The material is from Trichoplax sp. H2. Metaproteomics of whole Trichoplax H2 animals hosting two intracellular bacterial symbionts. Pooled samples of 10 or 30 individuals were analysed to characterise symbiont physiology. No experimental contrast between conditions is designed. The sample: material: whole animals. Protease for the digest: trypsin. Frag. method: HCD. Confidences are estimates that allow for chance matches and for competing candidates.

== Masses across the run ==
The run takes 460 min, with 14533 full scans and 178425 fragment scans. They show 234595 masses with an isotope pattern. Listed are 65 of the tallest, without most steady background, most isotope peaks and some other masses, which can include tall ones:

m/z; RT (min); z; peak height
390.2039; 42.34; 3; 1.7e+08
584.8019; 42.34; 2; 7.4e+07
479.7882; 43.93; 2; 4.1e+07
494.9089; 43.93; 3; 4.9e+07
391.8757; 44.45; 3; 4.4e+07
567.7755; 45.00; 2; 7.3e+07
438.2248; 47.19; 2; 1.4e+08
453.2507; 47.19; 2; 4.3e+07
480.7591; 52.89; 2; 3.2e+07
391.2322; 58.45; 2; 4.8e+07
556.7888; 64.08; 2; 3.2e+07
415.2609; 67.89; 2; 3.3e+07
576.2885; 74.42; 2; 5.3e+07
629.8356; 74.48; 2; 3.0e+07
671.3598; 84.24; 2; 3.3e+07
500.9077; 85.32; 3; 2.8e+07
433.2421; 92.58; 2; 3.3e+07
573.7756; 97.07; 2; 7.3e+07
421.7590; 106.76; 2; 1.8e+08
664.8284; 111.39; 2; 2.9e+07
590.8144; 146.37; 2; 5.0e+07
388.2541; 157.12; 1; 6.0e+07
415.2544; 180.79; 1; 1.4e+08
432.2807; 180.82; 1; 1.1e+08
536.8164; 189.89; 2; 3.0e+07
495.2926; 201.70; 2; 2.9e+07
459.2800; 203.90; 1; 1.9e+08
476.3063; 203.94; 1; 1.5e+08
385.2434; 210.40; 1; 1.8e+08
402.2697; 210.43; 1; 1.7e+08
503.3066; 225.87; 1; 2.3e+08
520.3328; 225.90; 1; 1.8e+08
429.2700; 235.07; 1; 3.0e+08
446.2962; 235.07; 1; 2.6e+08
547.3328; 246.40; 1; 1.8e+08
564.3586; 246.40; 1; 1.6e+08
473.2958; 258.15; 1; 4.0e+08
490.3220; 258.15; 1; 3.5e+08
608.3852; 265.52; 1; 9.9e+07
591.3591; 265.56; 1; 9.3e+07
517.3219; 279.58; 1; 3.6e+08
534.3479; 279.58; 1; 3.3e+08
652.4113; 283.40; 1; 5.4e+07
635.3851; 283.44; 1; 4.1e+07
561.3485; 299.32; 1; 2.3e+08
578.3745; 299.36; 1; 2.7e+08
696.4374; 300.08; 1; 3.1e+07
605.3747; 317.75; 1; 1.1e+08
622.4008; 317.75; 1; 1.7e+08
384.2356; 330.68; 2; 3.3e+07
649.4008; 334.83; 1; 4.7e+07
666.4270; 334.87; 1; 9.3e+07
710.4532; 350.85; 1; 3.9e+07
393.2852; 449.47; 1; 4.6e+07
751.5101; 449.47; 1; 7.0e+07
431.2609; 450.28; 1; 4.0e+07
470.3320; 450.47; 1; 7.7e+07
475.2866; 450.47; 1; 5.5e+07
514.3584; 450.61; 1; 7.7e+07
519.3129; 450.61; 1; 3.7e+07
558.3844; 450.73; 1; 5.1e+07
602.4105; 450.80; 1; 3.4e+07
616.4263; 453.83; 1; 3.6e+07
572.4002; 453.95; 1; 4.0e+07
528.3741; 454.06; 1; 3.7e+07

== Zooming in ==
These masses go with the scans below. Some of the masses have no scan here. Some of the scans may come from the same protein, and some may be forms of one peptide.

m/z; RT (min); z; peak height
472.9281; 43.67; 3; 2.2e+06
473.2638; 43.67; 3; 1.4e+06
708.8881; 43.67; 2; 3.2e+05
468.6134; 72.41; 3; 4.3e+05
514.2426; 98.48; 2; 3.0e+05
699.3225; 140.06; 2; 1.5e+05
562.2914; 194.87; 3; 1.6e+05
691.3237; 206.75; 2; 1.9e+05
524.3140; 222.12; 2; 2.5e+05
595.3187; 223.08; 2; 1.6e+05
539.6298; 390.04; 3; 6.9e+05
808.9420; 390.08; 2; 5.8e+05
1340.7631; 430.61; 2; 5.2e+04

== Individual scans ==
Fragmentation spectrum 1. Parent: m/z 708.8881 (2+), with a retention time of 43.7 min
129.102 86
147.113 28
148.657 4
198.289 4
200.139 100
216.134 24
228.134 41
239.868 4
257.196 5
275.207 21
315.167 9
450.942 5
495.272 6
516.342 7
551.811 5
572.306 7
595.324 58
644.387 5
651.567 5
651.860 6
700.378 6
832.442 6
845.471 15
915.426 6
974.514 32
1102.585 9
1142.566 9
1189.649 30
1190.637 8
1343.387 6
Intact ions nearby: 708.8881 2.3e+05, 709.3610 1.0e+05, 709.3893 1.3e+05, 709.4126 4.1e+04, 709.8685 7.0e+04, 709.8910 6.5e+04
Fragment matches: 147.113 -> y1 +K, 275.207 -> y2 +K, 516.342 -> y4 +QL, 845.471 -> y7 +EAE, 974.514 -> y8 +E, 551.811 -> y9 2+ +K, 1189.649 -> y10 +S, 595.324 -> y10 2+, 651.860 -> y11 2+ +I, 228.134 -> b2 +NI, 315.167 -> b3 +S, 572.306 -> b5 +KE, 1142.566 -> b10, 129.102 -> y1-H2O, 257.196 -> y2-H2O, 200.139 -> a2, 700.378 -> prec-NH3 2+, 216.134 -> int(SK)
ID: NISKEEAEQLKK
Probability: 0.99

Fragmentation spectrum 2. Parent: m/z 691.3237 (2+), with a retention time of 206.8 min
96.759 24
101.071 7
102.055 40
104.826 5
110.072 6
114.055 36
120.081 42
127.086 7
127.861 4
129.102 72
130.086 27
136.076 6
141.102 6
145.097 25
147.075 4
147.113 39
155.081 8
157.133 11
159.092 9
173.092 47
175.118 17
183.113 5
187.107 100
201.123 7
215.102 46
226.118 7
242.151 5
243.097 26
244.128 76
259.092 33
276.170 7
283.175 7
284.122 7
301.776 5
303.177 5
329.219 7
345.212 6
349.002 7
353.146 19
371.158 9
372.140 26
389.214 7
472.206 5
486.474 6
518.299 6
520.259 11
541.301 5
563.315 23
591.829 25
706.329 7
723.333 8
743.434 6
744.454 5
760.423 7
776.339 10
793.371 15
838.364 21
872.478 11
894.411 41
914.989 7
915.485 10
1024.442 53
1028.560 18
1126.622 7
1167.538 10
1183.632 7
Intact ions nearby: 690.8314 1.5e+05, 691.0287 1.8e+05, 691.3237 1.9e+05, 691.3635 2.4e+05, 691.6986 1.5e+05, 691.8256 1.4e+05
Fragment matches: 147.113 -> y1 +K, 389.214 -> y3 +QN, 520.259 -> y4 +M, 706.329 -> y5 +W, 793.371 -> y6 +S, 894.411 -> y7 +T, 1167.538 -> y10 +SSV, 215.102 -> b2 +DV, 129.102 -> y1-H2O, 130.086 -> y1-NH3, 244.128 -> y2-NH3, 776.339 -> y6-NH3, 284.122 -> b3-H2O, 371.158 -> b4-H2O, 187.107 -> a2, 101.071 -> imm. Q, 159.092 -> imm. W
ID: DVSSVTSWMQNK
Probability: 0.99

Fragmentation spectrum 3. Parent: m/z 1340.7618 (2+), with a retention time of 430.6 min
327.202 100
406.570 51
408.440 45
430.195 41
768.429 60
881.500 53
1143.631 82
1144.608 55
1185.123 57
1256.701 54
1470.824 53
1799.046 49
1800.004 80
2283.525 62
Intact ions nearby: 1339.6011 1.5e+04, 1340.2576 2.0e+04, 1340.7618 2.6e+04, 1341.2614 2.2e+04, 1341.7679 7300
Fragment matches: 1143.631 -> y10, 1256.701 -> y11 +L, 1470.824 -> y13 +TI, 1799.046 -> y16 +SQL, 327.202 -> b3 +IVN, 768.429 -> b7, 881.500 -> b8 +I, 430.195 -> int(DNIS)
ID: IVNIVDNISQLTILEVADLNELLK isolated at M+1
Probability: 0.75
Not ruled out: IVNIVDNISQ[Deamidated]LTILEVADLNELLK, 0.10
Deamidation and a 13C precursor both add about 1 Da.

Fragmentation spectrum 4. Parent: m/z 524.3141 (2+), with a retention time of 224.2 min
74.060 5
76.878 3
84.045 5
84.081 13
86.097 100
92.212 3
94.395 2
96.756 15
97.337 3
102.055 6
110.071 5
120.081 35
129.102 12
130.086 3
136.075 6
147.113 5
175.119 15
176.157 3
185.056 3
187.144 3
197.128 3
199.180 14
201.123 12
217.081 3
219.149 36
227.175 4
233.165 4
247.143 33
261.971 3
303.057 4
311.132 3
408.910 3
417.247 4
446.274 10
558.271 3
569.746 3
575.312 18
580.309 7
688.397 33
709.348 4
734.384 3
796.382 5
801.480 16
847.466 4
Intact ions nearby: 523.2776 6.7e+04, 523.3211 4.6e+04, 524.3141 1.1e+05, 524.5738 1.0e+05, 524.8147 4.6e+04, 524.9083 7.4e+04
Fragment matches: 175.119 -> y1 +R, 446.274 -> y4 +SIA, 575.312 -> y5 +E, 688.397 -> y6 +I, 801.480 -> y7 +I, 247.143 -> b2 +VF, 219.149 -> a2, 199.180 -> int(II-CO), 201.123 -> int(SI), 217.081 -> int(ES), 227.175 -> int(II), 84.045 -> imm. E-H2O, 86.097 -> imm. L/I, 102.055 -> imm. E, 120.081 -> imm. F
ID: VFIIESIAR
Probability: 0.99

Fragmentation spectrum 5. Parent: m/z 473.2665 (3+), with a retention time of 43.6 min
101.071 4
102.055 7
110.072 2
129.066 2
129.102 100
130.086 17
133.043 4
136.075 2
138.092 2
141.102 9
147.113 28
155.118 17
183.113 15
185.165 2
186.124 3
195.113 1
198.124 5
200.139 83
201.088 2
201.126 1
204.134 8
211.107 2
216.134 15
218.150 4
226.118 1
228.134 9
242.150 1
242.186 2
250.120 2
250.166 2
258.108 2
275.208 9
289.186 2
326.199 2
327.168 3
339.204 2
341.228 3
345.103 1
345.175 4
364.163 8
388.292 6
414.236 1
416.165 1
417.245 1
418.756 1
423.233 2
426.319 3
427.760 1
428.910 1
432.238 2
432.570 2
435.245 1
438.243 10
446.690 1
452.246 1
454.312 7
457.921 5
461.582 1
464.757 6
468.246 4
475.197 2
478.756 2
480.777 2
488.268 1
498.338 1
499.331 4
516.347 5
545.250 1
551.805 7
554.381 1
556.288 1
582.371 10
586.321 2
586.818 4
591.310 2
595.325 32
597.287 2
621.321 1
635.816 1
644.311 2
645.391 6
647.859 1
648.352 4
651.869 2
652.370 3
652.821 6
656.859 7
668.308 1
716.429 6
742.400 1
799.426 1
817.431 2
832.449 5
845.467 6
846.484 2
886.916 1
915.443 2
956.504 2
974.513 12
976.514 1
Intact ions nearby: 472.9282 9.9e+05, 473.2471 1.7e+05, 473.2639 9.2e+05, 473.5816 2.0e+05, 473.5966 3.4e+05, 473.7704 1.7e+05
Fragment matches: 147.113 -> y1 +K, 275.208 -> y2 +K, 388.292 -> y3 +L, 516.347 -> y4 +Q, 645.391 -> y5 +E, 716.429 -> y6 +A, 845.467 -> y7 +E, 423.233 -> y7 2+, 974.513 -> y8 +E, 551.805 -> y9 2+ +K, 595.325 -> y10 2+ +S, 651.869 -> y11 2+ +I, 228.134 -> b2 +NI, 129.102 -> y1-H2O, 130.086 -> y1-NH3, 498.338 -> y4-H2O, 250.166 -> y4-NH3 2+, 414.236 -> y7-H2O 2+, 956.504 -> y8-H2O, 478.756 -> y8-H2O 2+, 586.321 -> y10-H2O 2+, 586.818 -> y10-NH3 2+, 211.107 -> b2-NH3, 200.139 -> a2, 198.124 -> int(SK-H2O), 201.088 -> int(EA), 216.134 -> int(SK), 242.150 -> int(QL), 242.186 -> int(LK), 258.108 -> int(EQ), 327.168 -> int(SKE-H2O), 345.175 -> int(SKE), 101.071 -> imm. Q, 102.055 -> imm. E, 652.370 -> y11 2+ isotope
ID: NISKEEAEQLKK isolated at M+1
Probability: 0.90

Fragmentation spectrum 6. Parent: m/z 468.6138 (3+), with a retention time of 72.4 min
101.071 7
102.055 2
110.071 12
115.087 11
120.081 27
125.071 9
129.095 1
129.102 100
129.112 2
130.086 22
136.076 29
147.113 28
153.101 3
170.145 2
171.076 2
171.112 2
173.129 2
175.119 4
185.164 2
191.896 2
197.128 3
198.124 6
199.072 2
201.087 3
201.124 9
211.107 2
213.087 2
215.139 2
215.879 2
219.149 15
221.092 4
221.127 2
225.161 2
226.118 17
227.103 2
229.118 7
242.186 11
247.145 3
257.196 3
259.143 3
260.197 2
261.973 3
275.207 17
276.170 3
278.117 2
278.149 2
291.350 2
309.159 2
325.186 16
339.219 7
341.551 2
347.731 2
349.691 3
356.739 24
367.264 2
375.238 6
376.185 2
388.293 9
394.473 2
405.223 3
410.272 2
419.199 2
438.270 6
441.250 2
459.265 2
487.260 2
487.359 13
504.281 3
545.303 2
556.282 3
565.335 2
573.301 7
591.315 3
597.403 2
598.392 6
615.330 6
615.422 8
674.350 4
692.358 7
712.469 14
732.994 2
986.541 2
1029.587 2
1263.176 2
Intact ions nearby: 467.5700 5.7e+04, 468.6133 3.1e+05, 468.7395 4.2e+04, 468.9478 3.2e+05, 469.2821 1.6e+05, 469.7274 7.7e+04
Fragment matches: 147.113 -> y1 +K, 275.207 -> y2 +K, 388.293 -> y3 +I, 487.359 -> y4 +V, 615.422 -> y5 +Q, 712.469 -> y6 +P, 356.739 -> y6 2+, 1029.587 -> y9 +EST, 276.170 -> b2 +KF, 375.238 -> b3 +V, 504.281 -> b4 +E, 591.315 -> b5 +S, 692.358 -> b6 +T, 129.102 -> y1-H2O, 130.086 -> y1-NH3, 257.196 -> y2-H2O, 598.392 -> y5-NH3, 259.143 -> b2-NH3, 487.260 -> b4-NH3, 573.301 -> b5-H2O, 674.350 -> b6-H2O, 325.186 -> int(PQV), 376.185 -> int(FVE), 438.270 -> int(PQVI), 101.071 -> imm. Q, 102.055 -> imm. E, 120.081 -> imm. F
ID: KFVESTPQVIKK
Probability: 0.99

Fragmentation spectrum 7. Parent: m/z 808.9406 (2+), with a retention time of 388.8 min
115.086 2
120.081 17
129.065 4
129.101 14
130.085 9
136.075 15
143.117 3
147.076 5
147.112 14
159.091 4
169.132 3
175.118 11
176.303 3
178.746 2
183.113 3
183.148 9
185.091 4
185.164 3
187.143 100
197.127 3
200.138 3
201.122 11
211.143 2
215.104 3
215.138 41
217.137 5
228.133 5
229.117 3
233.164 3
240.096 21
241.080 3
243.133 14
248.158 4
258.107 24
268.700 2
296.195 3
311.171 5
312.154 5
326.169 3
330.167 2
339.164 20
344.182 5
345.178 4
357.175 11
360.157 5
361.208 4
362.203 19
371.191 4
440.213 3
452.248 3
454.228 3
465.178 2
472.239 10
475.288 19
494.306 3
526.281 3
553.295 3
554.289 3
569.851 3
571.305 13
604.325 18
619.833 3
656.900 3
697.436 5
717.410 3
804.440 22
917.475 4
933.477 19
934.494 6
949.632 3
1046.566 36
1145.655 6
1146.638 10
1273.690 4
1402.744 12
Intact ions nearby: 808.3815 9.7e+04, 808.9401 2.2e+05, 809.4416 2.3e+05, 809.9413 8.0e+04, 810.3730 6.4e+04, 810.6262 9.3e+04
Fragment matches: 147.112 -> y1 +K, 248.158 -> y2 +T, 362.203 -> y3 +N, 475.288 -> y4 +L, 604.325 -> y5 +E, 717.410 -> y6 +I, 804.440 -> y7 +S, 933.477 -> y8 +E, 1046.566 -> y9 +I, 1273.690 -> y11 +QV, 1402.744 -> y12 +E, 215.138 -> b2 +TI, 344.182 -> b3 +E, 472.239 -> b4 +Q, 571.305 -> b5 +V, 129.101 -> y1-H2O, 130.085 -> y1-NH3, 345.178 -> y3-NH3, 197.127 -> b2-H2O, 326.169 -> b3-H2O, 454.228 -> b4-H2O, 553.295 -> b5-H2O, 187.143 -> a2, 183.113 -> int(SI-H2O), 200.138 -> int(QV-CO), 201.122 -> int(SI), 228.133 -> int(QV), 240.096 -> int(EQ-H2O), 243.133 -> int(IE), 258.107 -> int(EQ), 312.154 -> int(IES-H2O), 330.167 -> int(IES), 339.164 -> int(EQV-H2O), 357.175 -> int(EQV), 371.191 -> int(IEQ)
ID: TIEQVIESIELNTK
Probability: 0.99

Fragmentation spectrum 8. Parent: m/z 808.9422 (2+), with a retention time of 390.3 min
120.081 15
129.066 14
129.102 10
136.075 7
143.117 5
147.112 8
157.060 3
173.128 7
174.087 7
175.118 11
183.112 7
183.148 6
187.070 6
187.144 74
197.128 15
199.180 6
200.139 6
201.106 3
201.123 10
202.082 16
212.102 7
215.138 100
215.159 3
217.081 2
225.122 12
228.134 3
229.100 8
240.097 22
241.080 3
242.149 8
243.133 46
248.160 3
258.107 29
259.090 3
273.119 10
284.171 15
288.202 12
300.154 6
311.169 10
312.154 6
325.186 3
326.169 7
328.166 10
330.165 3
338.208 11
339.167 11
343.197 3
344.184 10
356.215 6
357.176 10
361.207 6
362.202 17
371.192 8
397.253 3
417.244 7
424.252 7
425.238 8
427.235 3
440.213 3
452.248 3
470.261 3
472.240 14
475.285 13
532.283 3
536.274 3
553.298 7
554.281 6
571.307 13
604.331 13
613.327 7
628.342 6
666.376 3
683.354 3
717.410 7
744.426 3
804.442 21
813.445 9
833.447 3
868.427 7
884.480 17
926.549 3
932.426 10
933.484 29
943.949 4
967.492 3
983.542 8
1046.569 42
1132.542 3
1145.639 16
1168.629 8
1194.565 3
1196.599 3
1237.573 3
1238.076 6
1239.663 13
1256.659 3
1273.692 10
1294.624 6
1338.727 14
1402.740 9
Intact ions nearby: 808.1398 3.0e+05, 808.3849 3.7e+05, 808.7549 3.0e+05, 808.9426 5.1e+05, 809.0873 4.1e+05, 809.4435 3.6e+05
The same precursor as scan 7, but 2 min later. The peaks in common include scan 7's y4, y5, y6, y7, y8, y9, y11 and y12.
Fragment matches: 147.112 -> y1 +K, 248.160 -> y2 +T, 362.202 -> y3 +N, 475.285 -> y4 +L, 604.331 -> y5 +E, 717.410 -> y6 +I, 804.442 -> y7 +S, 933.484 -> y8 +E, 1046.569 -> y9 +I, 1145.639 -> y10 +V, 1273.692 -> y11 +Q, 1402.740 -> y12 +E, 215.138 -> b2 +TI, 344.184 -> b3 +E, 472.240 -> b4 +Q, 571.307 -> b5 +V, 129.102 -> y1-H2O, 1256.659 -> y11-NH3, 628.342 -> y11-H2O 2+, 197.128 -> b2-H2O, 326.169 -> b3-H2O, 553.298 -> b5-H2O, 554.281 -> b5-NH3, 666.376 -> b6-H2O, 187.144 -> a2, 173.128 -> int(SI-CO), 183.112 -> int(SI-H2O), 200.139 -> int(QV-CO), 201.123 -> int(SI), 217.081 -> int(ES), 228.134 -> int(QV), 240.097 -> int(EQ-H2O), 258.107 -> int(EQ), 312.154 -> int(IES-H2O), 330.165 -> int(IES), 339.167 -> int(EQV-H2O), 357.176 -> int(EQV), 371.192 -> int(IEQ), 470.261 -> int(IEQV)
ID: TIEQVIESIELNTK
Probability: 0.99
Apparently also in the isolation window: EILSDSNPMVVANAVASLSEIHK (3+), giving 243.133 -> b2, 284.171 -> y2, 356.215 -> b3, 397.253 -> y3, 613.327 -> y5, 813.445 -> y7, 884.480 -> y8, 983.542 -> y9, 1168.629 -> y11, 1239.663 -> y12, 1338.727 -> y13

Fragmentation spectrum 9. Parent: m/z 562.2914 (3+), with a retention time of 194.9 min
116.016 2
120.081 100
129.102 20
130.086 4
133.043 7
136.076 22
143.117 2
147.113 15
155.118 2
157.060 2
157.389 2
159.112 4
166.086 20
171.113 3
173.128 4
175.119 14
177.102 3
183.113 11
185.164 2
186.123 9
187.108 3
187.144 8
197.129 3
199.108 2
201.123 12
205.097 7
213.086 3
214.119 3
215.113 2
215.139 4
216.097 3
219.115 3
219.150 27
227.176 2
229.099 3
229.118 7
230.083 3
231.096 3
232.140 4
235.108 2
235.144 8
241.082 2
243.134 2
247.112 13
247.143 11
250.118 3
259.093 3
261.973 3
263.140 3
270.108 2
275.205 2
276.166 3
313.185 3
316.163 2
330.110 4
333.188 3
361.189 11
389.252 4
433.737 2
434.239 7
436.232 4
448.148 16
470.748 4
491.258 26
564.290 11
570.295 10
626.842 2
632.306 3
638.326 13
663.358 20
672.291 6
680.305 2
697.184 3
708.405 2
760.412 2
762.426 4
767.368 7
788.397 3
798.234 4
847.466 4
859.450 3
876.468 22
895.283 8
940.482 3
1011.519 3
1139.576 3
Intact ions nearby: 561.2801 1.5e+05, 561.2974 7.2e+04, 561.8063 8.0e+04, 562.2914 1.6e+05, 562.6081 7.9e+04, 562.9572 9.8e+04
Fragment matches: 175.119 -> y1 +R, 276.166 -> y2 +T, 389.252 -> y3 +L, 940.482 -> y8, 470.748 -> y8 2+, 1011.519 -> y9 +A, 1139.576 -> y11 +GA, 570.295 -> y11 2+, 626.842 -> y12 2+ +L, 247.112 -> b2 +VM[Oxidation], 186.123 -> y3-H2O 2+, 183.113 -> b2-CH4SO, 229.099 -> b2-H2O, 219.115 -> a2
ID: VM[Oxidation]VSLGAAN[Deamidated]GEHLLTR
Probability: 0.60

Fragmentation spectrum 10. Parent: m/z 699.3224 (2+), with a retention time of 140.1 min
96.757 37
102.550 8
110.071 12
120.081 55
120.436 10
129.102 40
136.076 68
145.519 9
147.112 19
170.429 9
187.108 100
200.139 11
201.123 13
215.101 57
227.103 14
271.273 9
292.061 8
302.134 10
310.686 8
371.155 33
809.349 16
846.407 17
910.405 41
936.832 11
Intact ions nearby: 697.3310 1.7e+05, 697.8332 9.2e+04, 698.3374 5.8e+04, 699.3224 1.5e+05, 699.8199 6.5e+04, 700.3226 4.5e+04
Against scan 2, the neutral mass is about 16.00 Da heavier. The peaks in common include scan 2's b2 and y1. Shifted by that mass: that scan's y7 to 910.405.
Fragment matches: 147.112 -> y1 +K, 910.405 -> y7, 215.101 -> b2 +DV, 302.134 -> b3 +S, 129.102 -> y1-H2O, 846.407 -> y7-CH4SO, 371.155 -> b4-H2O, 187.108 -> a2, 201.123 -> int(VT)
ID: DVSSVTSWM[Oxidation]QNK
Probability: 0.90

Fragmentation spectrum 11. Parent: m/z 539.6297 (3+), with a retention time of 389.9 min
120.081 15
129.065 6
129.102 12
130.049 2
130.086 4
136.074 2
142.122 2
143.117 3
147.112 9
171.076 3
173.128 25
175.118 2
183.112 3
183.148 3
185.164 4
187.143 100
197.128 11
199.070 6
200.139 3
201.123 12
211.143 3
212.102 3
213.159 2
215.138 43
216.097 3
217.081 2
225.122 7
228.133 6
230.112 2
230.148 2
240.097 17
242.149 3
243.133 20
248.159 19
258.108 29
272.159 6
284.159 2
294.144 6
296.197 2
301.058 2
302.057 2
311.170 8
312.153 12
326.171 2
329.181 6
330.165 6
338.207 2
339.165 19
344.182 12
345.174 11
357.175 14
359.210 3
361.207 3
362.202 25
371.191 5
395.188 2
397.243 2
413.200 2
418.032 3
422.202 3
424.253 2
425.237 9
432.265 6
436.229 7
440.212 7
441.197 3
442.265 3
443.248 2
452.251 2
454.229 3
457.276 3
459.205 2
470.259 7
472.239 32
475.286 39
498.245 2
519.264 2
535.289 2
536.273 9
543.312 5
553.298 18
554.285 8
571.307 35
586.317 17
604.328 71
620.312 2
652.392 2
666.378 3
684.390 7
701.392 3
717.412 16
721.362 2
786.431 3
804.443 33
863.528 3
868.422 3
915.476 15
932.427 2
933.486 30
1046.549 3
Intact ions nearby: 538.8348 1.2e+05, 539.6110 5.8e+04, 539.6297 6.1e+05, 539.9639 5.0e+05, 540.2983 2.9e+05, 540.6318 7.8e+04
Same neutral mass as scan 7, at another charge. The peaks in common include that scan's y1, y2, y3, y4, y5, y6, y7 and y8.
Fragment matches: 147.112 -> y1 +K, 248.159 -> y2 +T, 362.202 -> y3 +N, 475.286 -> y4 +L, 604.328 -> y5 +E, 717.412 -> y6 +I, 359.210 -> y6 2+, 804.443 -> y7 +S, 933.486 -> y8 +E, 425.237 -> y11 3+ +QVI, 215.138 -> b2 +TI, 344.182 -> b3 +E, 472.239 -> b4 +Q, 571.307 -> b5 +V, 684.390 -> b6 +I, 129.102 -> y1-H2O, 130.086 -> y1-NH3, 230.148 -> y2-H2O, 345.174 -> y3-NH3, 457.276 -> y4-H2O, 586.317 -> y5-H2O, 786.431 -> y7-H2O, 915.476 -> y8-H2O, 197.128 -> b2-H2O, 326.171 -> b3-H2O, 454.229 -> b4-H2O, 553.298 -> b5-H2O, 554.285 -> b5-NH3, 666.378 -> b6-H2O, 187.143 -> a2, 543.312 -> a5, 173.128 -> int(SI-CO), 183.112 -> int(SI-H2O), 185.164 -> int(VI-CO), 199.070 -> int(ES-H2O), 200.139 -> int(QV-CO), 201.123 -> int(SI), 213.159 -> int(VI), 216.097 -> int(NT), 217.081 -> int(ES), 225.122 -> int(IE-H2O), 228.133 -> int(QV), 230.112 -> int(EQ-CO), 240.097 -> int(EQ-H2O), 243.133 -> int(IE), 258.108 -> int(EQ), 311.170 -> int(LNT-H2O), 312.153 -> int(IES-H2O), 329.181 -> int(LNT), 330.165 -> int(IES), 339.165 -> int(EQV-H2O), 357.175 -> int(EQV), 371.191 -> int(IEQ), 443.248 -> int(IESI), 459.205 -> int(ESIE), 470.259 -> int(IEQV)
ID: TIEQVIESIELNTK
Probability: 0.99

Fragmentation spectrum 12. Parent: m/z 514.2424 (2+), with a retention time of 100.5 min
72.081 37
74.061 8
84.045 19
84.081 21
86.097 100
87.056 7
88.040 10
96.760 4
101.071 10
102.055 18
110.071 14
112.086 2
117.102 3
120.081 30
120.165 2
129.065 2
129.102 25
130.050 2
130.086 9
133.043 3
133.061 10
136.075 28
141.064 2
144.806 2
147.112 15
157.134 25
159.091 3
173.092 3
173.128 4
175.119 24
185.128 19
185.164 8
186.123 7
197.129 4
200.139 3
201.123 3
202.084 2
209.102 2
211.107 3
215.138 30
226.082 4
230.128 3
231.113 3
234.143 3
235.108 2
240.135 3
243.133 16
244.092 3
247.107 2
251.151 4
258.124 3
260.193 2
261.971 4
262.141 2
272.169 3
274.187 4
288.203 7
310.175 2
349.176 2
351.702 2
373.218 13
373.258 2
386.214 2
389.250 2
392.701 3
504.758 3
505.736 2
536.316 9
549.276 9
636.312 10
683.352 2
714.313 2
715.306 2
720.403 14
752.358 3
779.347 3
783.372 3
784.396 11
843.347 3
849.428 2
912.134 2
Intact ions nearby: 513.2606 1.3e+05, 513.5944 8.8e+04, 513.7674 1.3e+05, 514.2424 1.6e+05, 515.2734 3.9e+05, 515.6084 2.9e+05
Fragment matches: 147.112 -> y1 +K, 262.141 -> y2 +D, 349.176 -> y3 +S, 714.313 -> y6 +FAM[Oxidation], 843.347 -> y7 +E, 185.128 -> b2 +AL, 129.102 -> y1-H2O, 130.086 -> y1-NH3, 157.134 -> a2, 505.736 -> prec-NH3 2+, 84.045 -> imm. E-H2O, 84.081 -> imm. K-NH3, 86.097 -> imm. L/I, 88.040 -> imm. D, 102.055 -> imm. E, 120.081 -> imm. F
ID: ALEFAM[Oxidation]SDK
Probability: 0.95

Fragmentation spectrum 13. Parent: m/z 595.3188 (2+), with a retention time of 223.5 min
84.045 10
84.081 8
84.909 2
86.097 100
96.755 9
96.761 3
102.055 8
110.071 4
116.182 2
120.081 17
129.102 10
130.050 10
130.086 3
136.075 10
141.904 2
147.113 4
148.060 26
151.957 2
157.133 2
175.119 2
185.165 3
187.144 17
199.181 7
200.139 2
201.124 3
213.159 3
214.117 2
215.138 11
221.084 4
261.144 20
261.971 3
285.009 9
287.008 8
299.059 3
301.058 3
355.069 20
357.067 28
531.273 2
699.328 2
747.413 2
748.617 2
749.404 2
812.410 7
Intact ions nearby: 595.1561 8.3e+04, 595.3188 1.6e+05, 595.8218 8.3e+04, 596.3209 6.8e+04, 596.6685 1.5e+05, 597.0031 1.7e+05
Fragment matches: 148.060 -> y1 +E, 261.144 -> y2 +I, 215.138 -> b2 +TL, 130.050 -> y1-H2O, 699.328 -> b8-H2O, 812.410 -> b9-H2O, 187.144 -> a2, 185.165 -> int(IV-CO), 201.124 -> int(SI), 213.159 -> int(IV), 84.045 -> imm. E-H2O, 86.097 -> imm. L/I, 102.055 -> imm. E
ID: TLETAGGSIVIE
Probability: 0.60

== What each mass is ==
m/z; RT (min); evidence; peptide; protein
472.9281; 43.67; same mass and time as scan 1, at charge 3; NISKEEAEQLKK; 39S ribosomal protein L12, mitochondrial (B3RMP0)
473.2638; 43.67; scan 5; NISKEEAEQLKK isolated at M+1; 39S ribosomal protein L12, mitochondrial (B3RMP0)
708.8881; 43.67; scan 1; NISKEEAEQLKK; 39S ribosomal protein L12, mitochondrial (B3RMP0)
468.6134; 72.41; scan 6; KFVESTPQVIKK; 39S ribosomal protein L12, mitochondrial (B3RMP0)
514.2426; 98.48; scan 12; ALEFAM[Oxidation]SDK; Aminopeptidase (B3RRX5)
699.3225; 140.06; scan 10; DVSSVTSWM[Oxidation]QNK; Aminopeptidase (B3RRX5)
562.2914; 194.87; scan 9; VM[Oxidation]VSLGAAN[Deamidated]GEHLLTR (uncertain); Aminopeptidase (B3RRX5), if the peptide is right
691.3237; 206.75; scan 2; DVSSVTSWMQNK; Aminopeptidase (B3RRX5)
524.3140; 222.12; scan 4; VFIIESIAR; Aminopeptidase (B3RRX5)
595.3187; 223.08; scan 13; TLETAGGSIVIE (uncertain); 39S ribosomal protein L12, mitochondrial (B3RMP0), if the peptide is right
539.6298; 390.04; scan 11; TIEQVIESIELNTK; Aminopeptidase (B3RRX5)
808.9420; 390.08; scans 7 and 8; TIEQVIESIELNTK; Aminopeptidase (B3RRX5)
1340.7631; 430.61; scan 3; IVNIVDNISQLTILEVADLNELLK isolated at M+1 (uncertain); 39S ribosomal protein L12, mitochondrial (B3RMP0)

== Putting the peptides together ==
- Scans 1, 3, 5 and 6: 3 peptides of 39S ribosomal protein L12, mitochondrial (TRIADDRAFT_20666, B3RMP0, Trichoplax adhaerens). These scans cover residues 19-42 and 111-134 of its 146 residues. Scan 13 may belong here too.
- Scans 2, 4, 7, 8, 10, 11 and 12: 4 peptides of Aminopeptidase (TRIADDRAFT_22803, B3RRX5, Trichoplax adhaerens). These scans cover residues 758-766, 773-781, 846-859 and 864-875 of its 881 residues. Scan 9 may belong here too.